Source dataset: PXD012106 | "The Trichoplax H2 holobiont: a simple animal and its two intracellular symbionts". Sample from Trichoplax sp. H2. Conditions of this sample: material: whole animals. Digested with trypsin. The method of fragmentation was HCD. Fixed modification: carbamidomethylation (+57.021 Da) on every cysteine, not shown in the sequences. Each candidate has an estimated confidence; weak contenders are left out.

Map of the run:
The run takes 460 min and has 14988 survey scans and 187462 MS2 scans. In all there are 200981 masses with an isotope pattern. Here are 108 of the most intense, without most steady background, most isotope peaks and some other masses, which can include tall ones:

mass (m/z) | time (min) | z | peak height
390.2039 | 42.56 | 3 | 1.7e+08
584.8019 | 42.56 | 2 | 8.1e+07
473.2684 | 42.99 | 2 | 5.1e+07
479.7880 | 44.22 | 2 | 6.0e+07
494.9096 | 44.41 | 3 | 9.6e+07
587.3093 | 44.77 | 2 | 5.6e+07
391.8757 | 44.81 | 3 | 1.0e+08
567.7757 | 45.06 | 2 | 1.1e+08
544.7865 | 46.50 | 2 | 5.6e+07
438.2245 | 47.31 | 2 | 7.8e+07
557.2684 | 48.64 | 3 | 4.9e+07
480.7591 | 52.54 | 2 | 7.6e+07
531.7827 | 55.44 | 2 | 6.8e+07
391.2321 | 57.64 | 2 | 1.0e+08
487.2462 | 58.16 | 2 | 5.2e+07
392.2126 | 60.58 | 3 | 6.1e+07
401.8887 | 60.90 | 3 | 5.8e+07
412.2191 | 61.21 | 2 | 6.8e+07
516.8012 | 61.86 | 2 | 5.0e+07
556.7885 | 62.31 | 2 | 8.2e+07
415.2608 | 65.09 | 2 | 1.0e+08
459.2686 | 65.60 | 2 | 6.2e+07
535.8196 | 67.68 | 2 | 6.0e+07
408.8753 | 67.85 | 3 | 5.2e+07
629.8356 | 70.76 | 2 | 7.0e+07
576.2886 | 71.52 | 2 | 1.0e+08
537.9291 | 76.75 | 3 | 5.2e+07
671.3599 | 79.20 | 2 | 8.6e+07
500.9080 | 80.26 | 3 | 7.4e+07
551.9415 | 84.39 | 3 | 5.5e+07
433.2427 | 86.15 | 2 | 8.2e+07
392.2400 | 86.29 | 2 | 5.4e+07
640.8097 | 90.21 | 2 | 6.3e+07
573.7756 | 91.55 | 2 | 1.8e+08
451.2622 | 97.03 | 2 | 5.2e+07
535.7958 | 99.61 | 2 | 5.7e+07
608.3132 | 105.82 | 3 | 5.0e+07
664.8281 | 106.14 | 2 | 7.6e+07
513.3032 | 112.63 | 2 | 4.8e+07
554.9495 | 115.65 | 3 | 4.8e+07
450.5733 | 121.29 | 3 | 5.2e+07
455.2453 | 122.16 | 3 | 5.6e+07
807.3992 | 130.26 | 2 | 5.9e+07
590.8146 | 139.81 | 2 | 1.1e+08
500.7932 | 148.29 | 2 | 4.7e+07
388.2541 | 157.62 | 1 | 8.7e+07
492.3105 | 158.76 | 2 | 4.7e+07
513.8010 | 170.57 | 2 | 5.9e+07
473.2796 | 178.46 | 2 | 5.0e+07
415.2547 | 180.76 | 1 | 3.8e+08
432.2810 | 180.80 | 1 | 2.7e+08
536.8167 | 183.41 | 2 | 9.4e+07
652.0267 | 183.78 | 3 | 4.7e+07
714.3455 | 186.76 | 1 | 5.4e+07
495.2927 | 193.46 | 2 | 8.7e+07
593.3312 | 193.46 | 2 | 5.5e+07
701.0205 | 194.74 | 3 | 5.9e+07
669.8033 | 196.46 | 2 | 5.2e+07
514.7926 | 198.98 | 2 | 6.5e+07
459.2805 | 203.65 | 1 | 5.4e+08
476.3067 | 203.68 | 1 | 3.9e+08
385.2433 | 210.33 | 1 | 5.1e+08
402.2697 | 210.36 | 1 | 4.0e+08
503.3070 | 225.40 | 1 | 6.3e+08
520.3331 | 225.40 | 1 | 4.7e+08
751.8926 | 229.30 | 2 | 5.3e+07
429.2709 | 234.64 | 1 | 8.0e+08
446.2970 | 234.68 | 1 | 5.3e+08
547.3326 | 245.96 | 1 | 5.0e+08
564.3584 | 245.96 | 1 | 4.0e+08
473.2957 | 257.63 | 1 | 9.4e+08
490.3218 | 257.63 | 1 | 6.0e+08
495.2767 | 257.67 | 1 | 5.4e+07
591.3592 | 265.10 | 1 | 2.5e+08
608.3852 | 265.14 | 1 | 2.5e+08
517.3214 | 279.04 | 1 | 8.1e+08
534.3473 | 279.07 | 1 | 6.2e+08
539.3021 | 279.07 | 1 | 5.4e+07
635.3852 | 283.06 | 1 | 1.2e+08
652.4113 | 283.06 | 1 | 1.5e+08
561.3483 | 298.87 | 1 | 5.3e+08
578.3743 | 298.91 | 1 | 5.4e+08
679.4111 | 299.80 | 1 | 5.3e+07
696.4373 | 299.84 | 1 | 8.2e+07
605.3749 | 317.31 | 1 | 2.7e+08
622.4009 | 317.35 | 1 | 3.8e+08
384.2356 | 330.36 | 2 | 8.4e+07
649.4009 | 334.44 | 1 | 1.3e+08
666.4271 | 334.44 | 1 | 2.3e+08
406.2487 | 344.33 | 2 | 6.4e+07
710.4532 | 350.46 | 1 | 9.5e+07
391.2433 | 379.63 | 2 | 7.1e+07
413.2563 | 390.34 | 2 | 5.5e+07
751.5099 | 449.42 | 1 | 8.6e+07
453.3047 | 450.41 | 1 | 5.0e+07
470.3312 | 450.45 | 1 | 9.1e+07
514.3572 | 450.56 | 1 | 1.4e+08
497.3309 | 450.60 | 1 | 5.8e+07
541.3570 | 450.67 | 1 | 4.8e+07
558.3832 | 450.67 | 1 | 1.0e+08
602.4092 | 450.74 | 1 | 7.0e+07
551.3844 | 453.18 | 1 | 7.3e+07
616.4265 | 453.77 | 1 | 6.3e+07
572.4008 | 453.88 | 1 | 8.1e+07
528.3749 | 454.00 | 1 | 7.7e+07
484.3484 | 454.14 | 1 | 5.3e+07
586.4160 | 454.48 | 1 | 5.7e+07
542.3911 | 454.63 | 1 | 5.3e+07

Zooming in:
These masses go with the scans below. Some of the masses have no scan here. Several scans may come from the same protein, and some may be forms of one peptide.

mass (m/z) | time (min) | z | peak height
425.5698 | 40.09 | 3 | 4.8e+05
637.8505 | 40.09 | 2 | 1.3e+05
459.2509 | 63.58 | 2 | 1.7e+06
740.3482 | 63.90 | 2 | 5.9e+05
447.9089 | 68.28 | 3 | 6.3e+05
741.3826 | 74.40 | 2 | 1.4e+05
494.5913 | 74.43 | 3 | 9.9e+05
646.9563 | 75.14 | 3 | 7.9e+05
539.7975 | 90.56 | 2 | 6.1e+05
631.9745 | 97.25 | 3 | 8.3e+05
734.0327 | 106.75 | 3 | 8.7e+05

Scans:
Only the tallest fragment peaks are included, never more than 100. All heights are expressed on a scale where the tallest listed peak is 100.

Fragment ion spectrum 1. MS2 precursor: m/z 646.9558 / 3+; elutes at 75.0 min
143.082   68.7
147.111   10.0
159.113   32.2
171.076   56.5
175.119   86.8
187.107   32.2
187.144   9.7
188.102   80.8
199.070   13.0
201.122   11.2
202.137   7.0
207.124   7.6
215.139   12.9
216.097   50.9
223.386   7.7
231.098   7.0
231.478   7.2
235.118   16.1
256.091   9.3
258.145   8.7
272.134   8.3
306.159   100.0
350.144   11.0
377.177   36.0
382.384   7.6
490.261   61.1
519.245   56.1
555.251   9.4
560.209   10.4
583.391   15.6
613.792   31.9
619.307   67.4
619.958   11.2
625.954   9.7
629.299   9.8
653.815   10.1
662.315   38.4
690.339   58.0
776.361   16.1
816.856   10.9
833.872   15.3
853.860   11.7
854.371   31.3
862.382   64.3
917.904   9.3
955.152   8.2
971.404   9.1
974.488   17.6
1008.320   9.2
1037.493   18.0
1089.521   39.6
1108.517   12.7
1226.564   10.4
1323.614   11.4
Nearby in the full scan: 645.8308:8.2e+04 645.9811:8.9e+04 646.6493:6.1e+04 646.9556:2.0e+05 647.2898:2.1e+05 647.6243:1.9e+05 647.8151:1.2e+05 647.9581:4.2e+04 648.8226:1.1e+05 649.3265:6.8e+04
Interpretation: NTGDNNPHDGNIAEISDR
Reliability: confident, 99%
Competing matches: none in contention
What each peak is: 175.119 (y1), 188.102 (a2), 199.070 (b2-NH3), 201.122 (IS internal), 207.124 (PH-CO internal), 216.097 (b2), 235.118 (PH internal), 256.091 (b3-NH3), 272.134 (y2-H2O), 350.144 (PHD internal), 377.177 (y3), 490.261 (y4), 560.209 (b11-NH3^2+), 613.792 (y11^2+), 619.307 (y5), 662.315 (y12^2+), 690.339 (y6), 776.361 (y14^2+), 816.856 (b16-NH3^2+), 833.872 (y15^2+), 853.860 (y16-NH3^2+), 862.382 (y16^2+), 974.488 (y9), 1089.521 (y10), 1226.564 (y11), 1323.614 (y12)

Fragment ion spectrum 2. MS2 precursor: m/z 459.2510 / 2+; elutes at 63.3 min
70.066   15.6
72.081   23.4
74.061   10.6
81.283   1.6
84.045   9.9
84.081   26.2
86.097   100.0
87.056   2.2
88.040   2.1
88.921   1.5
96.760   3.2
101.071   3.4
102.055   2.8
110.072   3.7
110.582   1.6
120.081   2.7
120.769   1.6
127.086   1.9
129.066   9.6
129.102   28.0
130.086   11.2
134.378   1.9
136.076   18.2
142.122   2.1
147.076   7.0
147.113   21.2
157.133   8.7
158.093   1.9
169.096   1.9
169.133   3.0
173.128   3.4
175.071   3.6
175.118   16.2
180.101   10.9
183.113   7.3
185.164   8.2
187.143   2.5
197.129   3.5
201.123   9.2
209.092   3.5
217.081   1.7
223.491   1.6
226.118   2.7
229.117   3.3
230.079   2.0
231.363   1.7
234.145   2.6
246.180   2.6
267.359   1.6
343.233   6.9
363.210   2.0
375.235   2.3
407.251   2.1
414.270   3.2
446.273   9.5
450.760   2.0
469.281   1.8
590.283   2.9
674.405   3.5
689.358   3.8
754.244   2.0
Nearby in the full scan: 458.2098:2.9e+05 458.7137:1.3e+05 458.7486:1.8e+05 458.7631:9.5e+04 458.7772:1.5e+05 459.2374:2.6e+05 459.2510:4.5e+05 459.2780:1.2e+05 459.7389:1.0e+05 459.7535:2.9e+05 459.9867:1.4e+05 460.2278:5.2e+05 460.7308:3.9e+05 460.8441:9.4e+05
Interpretation: SSTDIAPVK
Reliability: likely, 70%
Competing matches: none in contention
What each peak is: 70.066 (imm P), 72.081 (imm V), 74.061 (imm T), 84.081 (imm K-NH3), 86.097 (imm L/I), 88.040 (imm D), 129.102 (y1-H2O), 130.086 (y1-NH3), 147.076 (a2), 147.113 (y1), 169.096 (AP internal), 169.133 (PV-CO internal), 175.071 (b2), 197.129 (PV internal), 201.123 (DI-CO internal), 217.081 (TD internal), 229.117 (DI internal), 246.180 (y2), 343.233 (y3), 363.210 (y7-H2O^2+), 414.270 (y4)

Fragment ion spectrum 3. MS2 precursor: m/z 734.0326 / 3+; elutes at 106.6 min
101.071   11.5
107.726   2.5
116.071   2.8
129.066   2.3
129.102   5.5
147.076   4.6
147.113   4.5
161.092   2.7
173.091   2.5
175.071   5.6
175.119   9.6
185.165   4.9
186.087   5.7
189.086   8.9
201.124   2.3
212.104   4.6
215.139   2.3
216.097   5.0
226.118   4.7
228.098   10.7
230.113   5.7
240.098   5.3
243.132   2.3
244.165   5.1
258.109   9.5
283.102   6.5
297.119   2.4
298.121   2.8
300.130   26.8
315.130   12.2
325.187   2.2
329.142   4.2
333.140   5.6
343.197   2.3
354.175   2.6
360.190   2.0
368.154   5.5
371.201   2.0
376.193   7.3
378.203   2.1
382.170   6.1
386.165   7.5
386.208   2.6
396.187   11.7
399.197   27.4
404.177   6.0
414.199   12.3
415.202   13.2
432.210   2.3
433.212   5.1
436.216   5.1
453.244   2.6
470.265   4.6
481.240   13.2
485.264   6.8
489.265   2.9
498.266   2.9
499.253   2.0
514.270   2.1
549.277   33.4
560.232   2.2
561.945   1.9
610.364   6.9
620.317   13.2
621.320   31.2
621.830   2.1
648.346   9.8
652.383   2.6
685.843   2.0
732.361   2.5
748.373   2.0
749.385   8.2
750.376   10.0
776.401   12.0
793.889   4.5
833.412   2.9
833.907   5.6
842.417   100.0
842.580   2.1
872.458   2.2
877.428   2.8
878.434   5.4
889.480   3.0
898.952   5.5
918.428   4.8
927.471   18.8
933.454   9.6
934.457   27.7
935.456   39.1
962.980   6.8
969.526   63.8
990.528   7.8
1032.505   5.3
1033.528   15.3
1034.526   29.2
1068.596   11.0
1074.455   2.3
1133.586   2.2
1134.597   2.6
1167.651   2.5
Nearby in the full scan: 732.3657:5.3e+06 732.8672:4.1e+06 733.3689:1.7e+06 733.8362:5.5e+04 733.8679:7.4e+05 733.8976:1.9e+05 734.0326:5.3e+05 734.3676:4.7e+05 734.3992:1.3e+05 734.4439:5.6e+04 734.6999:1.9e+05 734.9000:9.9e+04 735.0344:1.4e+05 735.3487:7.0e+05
Interpretation: SSTAGIPSEESSTAREPPLQR
Reliability: confident, 99%
Competing matches: none in contention
What each peak is: 101.071 (imm Q), 147.076 (a2), 175.071 (b2), 175.119 (y1), 212.104 (TAG-H2O internal), 230.113 (TAG internal), 258.109 (b3-H2O), 329.142 (b4-H2O), 343.197 (TAGI internal), 386.165 (b5-H2O), 404.177 (b5), 499.253 (b6-H2O), 610.364 (y5), 750.376 (y13^2+), 793.889 (y14^2+), 833.412 (y15-H2O^2+), 833.907 (y15-NH3^2+), 842.417 (y15^2+), 898.952 (y16^2+), 927.471 (y17^2+), 962.980 (y18^2+)
Apparently also in the isolation window: NGQVVPGYGHAVLR [z=2] - 300.130 (b3), 399.197 (b4), 498.266 (b5), 652.383 (y6), 969.526 (y9), 1068.596 (y10)

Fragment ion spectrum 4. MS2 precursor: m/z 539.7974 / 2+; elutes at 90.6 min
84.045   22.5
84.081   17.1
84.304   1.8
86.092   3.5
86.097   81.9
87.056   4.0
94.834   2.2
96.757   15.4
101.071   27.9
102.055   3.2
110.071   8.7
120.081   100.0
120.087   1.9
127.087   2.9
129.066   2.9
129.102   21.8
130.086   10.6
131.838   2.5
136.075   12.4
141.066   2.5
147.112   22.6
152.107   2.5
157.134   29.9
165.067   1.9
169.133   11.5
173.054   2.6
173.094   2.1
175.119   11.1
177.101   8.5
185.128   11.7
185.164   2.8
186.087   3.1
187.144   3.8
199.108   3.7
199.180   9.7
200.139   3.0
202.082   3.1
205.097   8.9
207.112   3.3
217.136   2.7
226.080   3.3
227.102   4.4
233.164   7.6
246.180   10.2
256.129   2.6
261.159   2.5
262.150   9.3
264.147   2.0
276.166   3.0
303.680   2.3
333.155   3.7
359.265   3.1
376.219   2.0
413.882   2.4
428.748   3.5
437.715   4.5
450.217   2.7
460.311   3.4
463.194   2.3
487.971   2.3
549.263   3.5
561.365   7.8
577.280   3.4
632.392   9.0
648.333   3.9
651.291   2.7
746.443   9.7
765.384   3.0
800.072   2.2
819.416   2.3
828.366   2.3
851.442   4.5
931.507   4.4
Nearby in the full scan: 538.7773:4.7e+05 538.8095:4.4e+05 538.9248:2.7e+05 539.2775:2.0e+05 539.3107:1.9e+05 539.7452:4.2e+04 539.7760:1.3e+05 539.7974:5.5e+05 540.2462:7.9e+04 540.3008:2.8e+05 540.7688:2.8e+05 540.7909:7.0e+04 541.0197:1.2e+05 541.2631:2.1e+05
Interpretation: FGQNATTIVK
Reliability: confident, 99%
Competing matches: none in contention
What each peak is: 84.045 (imm Q-NH3), 84.081 (imm K-NH3), 86.097 (imm L/I), 87.056 (imm N), 101.071 (imm Q), 120.081 (imm F), 129.102 (y1-H2O), 130.086 (y1-NH3), 147.112 (y1), 177.101 (a2), 186.087 (GQ internal), 205.097 (b2), 246.180 (y2), 333.155 (b3), 359.265 (y3), 428.748 (y8-H2O^2+), 460.311 (y4), 561.365 (y5), 632.392 (y6), 746.443 (y7), 931.507 (y9)

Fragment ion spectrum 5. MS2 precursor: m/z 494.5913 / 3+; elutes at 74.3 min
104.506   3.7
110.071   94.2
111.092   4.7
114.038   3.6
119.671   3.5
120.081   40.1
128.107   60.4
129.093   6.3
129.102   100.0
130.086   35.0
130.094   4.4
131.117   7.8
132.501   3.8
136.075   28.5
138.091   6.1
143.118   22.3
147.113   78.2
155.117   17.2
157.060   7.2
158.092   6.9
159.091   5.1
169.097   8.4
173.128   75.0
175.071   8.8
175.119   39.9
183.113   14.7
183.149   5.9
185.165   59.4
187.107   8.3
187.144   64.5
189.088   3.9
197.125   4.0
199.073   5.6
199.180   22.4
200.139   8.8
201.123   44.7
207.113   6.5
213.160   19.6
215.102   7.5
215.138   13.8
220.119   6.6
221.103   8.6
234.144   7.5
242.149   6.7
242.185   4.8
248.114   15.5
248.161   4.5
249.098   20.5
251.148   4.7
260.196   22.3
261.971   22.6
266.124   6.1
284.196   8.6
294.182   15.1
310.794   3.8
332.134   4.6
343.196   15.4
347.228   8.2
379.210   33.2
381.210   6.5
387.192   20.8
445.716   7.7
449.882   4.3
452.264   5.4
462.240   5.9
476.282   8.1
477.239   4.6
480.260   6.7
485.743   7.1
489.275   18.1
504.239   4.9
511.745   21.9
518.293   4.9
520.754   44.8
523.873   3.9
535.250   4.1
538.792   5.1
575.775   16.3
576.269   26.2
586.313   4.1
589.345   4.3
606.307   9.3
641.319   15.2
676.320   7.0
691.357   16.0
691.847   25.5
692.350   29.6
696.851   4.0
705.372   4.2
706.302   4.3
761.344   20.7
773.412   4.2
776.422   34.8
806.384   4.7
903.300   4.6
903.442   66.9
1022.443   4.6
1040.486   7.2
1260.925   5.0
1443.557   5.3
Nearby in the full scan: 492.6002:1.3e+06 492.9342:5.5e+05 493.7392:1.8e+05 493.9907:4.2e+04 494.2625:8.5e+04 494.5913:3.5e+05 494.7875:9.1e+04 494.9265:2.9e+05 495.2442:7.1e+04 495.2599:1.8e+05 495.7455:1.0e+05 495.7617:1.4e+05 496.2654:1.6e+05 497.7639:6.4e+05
Interpretation: VTIQHPDSAGESLK
Reliability: confident, 99%
Competing matches: none in contention
What each peak is: 110.071 (imm H), 129.102 (y1-H2O), 130.086 (y1-NH3), 147.113 (y1), 173.128 (a2), 183.113 (b2-H2O), 201.123 (b2), 242.185 (y2-H2O), 260.196 (y2), 343.196 (TIQ internal), 347.228 (y3), 379.210 (IQH internal), 511.745 (y10-H2O^2+), 520.754 (y10^2+), 575.775 (y11-H2O^2+), 576.269 (y11-NH3^2+), 586.313 (y6-H2O), 641.319 (y12^2+), 691.357 (y7), 691.847 (y13^2+), 692.350 (y13^2+ 13C), 806.384 (y8), 903.442 (y9), 1040.486 (y10)

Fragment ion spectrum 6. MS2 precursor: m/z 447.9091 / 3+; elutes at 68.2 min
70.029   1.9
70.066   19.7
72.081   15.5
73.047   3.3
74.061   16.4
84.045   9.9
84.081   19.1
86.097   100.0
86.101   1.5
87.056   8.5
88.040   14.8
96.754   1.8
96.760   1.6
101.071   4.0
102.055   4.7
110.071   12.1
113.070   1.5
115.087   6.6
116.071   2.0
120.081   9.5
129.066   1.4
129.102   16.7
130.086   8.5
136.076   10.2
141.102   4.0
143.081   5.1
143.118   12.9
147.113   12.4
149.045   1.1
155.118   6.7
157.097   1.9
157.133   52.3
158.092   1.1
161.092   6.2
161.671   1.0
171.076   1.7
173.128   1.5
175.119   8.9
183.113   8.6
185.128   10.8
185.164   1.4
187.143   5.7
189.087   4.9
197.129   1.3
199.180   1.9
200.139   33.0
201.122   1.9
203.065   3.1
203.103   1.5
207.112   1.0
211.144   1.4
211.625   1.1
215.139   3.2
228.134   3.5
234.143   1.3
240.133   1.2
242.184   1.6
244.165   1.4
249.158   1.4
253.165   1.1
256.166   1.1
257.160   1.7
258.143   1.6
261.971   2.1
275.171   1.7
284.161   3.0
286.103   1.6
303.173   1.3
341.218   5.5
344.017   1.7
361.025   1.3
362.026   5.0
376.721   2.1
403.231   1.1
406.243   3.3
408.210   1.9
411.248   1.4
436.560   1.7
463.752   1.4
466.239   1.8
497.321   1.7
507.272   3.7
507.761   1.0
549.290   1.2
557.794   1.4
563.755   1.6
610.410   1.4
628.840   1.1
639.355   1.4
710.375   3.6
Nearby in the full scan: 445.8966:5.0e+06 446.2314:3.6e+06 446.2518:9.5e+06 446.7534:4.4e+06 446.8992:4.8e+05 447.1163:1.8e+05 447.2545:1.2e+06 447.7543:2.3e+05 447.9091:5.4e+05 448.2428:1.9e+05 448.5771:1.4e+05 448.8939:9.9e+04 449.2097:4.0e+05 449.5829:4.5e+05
Interpretation: NLTSDSNIRPPK
Reliability: confident, 99%
Competing matches: none in contention
What each peak is: 70.066 (imm P), 74.061 (y1^2+), 84.081 (imm K-NH3), 86.097 (imm L/I), 87.056 (a1), 88.040 (imm D), 129.102 (y1-H2O), 130.086 (y1-NH3), 147.113 (y1), 161.092 (TS-CO internal), 171.076 (TS-H2O internal), 187.143 (LT-CO internal), 189.087 (TS internal), 197.129 (LT-H2O internal), 200.139 (a2), 203.065 (SD internal), 215.139 (LT internal), 228.134 (b2), 244.165 (y2), 341.218 (y3), 406.243 (y7^2+), 463.752 (y8^2+), 497.321 (y4), 507.272 (y9^2+), 557.794 (y10^2+), 610.410 (y5)

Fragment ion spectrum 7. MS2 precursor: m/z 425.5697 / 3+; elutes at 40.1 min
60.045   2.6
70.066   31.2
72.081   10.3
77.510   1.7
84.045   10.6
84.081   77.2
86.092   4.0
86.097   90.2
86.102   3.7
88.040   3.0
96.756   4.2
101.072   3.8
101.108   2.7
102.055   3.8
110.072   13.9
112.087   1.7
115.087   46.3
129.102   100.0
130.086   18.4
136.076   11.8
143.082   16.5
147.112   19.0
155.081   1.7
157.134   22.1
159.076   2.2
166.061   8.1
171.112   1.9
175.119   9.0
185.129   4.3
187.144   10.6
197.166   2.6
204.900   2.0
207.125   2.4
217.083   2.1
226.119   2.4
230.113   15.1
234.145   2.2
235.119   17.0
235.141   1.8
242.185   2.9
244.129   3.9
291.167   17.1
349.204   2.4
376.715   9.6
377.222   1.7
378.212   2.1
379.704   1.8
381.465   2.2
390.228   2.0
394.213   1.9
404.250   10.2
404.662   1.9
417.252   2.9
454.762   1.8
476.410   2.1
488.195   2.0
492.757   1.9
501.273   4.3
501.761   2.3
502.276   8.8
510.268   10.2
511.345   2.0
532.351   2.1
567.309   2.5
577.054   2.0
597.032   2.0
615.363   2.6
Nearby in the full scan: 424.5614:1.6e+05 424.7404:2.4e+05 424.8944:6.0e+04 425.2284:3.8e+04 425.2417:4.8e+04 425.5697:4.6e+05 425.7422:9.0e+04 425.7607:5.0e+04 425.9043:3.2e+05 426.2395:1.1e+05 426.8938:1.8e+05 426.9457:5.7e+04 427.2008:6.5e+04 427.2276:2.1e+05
Interpretation: AAIKDEDKIGSK
Reliability: confident, 99%
Competing matches: none in contention
What each peak is: 60.045 (imm S), 84.045 (imm E-H2O), 84.081 (imm K-NH3), 86.097 (imm L/I), 88.040 (imm D), 101.108 (imm K), 102.055 (imm E), 115.087 (a2), 129.102 (y1-H2O), 130.086 (y1-NH3), 143.082 (b2), 147.112 (y1), 234.145 (y2), 291.167 (y3), 378.212 (y10^3+), 379.704 (y7-H2O^2+), 404.250 (y4), 488.195 (KDED internal), 501.761 (y9-NH3^2+), 510.268 (y9^2+), 532.351 (y5)

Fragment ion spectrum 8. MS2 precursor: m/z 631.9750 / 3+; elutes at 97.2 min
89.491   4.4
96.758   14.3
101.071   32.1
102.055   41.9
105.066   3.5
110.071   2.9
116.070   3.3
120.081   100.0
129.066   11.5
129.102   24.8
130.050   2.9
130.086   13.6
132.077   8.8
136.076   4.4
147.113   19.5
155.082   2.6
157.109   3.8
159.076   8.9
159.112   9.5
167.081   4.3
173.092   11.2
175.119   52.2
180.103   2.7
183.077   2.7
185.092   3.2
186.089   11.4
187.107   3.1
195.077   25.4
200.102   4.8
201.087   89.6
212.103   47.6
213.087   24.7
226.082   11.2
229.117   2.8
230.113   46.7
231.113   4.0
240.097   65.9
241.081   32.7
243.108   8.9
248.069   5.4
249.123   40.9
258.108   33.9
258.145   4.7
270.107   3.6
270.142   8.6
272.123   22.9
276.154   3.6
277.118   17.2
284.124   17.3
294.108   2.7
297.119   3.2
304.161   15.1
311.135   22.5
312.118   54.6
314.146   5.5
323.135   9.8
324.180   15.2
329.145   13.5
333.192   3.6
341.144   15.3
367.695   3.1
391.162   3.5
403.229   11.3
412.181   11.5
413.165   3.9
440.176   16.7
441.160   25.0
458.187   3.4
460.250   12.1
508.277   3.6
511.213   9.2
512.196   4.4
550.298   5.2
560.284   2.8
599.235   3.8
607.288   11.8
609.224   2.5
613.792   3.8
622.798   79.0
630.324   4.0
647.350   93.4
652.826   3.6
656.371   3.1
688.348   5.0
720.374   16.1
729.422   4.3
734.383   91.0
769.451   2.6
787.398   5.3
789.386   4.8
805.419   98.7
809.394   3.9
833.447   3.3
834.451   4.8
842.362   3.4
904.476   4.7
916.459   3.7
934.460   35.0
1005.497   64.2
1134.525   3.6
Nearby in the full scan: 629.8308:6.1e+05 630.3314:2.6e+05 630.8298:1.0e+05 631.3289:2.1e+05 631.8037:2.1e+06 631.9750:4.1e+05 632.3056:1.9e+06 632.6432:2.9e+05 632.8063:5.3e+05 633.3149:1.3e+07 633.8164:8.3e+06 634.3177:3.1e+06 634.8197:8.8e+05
Interpretation: FENQAANFQDRPTVEK
Reliability: likely, 75%
Competing matches: none in contention
What each peak is: 101.071 (imm Q), 102.055 (imm E), 120.081 (imm F), 129.102 (y1-H2O), 130.086 (y1-NH3), 147.113 (y1), 249.123 (a2), 258.145 (y2-H2O), 276.154 (y2), 277.118 (b2), 391.162 (b3), 560.284 (y9^2+), 652.826 (y11^2+), 688.348 (y12^2+), 729.422 (y6), 809.394 (y14^2+)
Apparently also in the isolation window: QEAEASPFVER [z=2] - 175.119 (y1), 258.108 (b2), 304.161 (y2), 329.145 (b3), 403.229 (y3), 458.187 (b4), 550.298 (y4), 647.350 (y5), 734.383 (y6), 805.419 (y7), 934.460 (y8), 1005.497 (y9)

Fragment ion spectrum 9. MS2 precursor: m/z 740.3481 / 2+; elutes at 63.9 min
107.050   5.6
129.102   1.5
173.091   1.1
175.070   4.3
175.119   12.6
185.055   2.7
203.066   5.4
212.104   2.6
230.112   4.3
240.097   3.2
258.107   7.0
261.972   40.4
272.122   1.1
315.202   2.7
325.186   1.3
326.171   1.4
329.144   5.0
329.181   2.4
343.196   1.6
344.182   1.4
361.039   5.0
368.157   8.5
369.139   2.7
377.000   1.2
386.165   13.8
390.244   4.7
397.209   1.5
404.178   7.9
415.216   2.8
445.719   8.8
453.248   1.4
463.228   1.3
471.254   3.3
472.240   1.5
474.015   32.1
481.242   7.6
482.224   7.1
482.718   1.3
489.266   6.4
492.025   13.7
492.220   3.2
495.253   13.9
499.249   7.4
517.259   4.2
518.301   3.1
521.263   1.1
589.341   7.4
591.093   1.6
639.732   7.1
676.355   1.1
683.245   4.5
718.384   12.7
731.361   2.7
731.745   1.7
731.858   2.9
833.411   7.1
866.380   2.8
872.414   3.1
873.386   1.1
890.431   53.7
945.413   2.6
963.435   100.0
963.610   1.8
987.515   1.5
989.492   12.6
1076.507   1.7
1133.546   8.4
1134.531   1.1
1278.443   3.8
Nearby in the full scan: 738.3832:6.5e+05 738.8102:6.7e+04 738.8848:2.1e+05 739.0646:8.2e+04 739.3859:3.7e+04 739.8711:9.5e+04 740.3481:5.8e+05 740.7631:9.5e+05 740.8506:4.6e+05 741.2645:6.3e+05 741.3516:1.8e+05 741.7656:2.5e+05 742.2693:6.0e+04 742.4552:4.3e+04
Relative to scan 3, the neutral mass is about 720.39 Da lighter. Recurring here: that scan's b2, b5 and y1. Shifted by that mass, divided by the ion's charge: scan 3's y15^2+ to 482.224 (y9^2+ here).
Interpretation: SSTAGIPSEESSTAR
Reliability: confident, 99%
Competing matches: none in contention
What each peak is: 175.070 (b2), 175.119 (y1), 212.104 (TAG-H2O internal), 230.112 (TAG internal), 258.107 (b3-H2O), 329.144 (b4-H2O), 343.196 (TAGI internal), 386.165 (b5-H2O), 404.178 (b5), 482.224 (y9^2+), 489.266 (a6), 499.249 (b6-H2O), 517.259 (b6), 521.263 (y5), 866.380 (y8), 945.413 (y9-H2O), 963.435 (y9), 1076.507 (y10), 1133.546 (y11)

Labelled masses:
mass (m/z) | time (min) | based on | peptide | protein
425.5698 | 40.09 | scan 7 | AAIKDEDKIGSK | Nuclear protein MDM1 (B3S729)
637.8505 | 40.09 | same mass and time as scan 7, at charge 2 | AAIKDEDKIGSK | Nuclear protein MDM1 (B3S729)
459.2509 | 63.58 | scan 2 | SSTDIAPVK (uncertain) | Nuclear protein MDM1 (B3S729), if the peptide is right
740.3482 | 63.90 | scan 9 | SSTAGIPSEESSTAR | Nuclear protein MDM1 (B3S729)
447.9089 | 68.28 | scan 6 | NLTSDSNIRPPK | Nuclear protein MDM1 (B3S729)
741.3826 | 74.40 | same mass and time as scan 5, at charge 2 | VTIQHPDSAGESLK | Nuclear protein MDM1 (B3S729)
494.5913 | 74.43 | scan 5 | VTIQHPDSAGESLK | Nuclear protein MDM1 (B3S729)
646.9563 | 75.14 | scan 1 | NTGDNNPHDGNIAEISDR | Nuclear protein MDM1 (B3S729)
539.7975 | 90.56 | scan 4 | FGQNATTIVK | Nuclear protein MDM1 (B3S729)
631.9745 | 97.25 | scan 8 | FENQAANFQDRPTVEK (uncertain) | Nuclear protein MDM1 (B3S729), if the peptide is right
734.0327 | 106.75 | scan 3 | SSTAGIPSEESSTAREPPLQR | Nuclear protein MDM1 (B3S729)

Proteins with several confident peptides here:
- Scans 1, 3, 4, 5, 6, 7 and 9: 7 peptides of Nuclear protein MDM1 (TRIADDRAFT_60017, B3S729, Trichoplax adhaerens). These scans cover residues 21-41, 45-58, 90-101, 485-496, 504-513 and 538-555 of its 596 residues. Scans 2 and 8 may belong here too.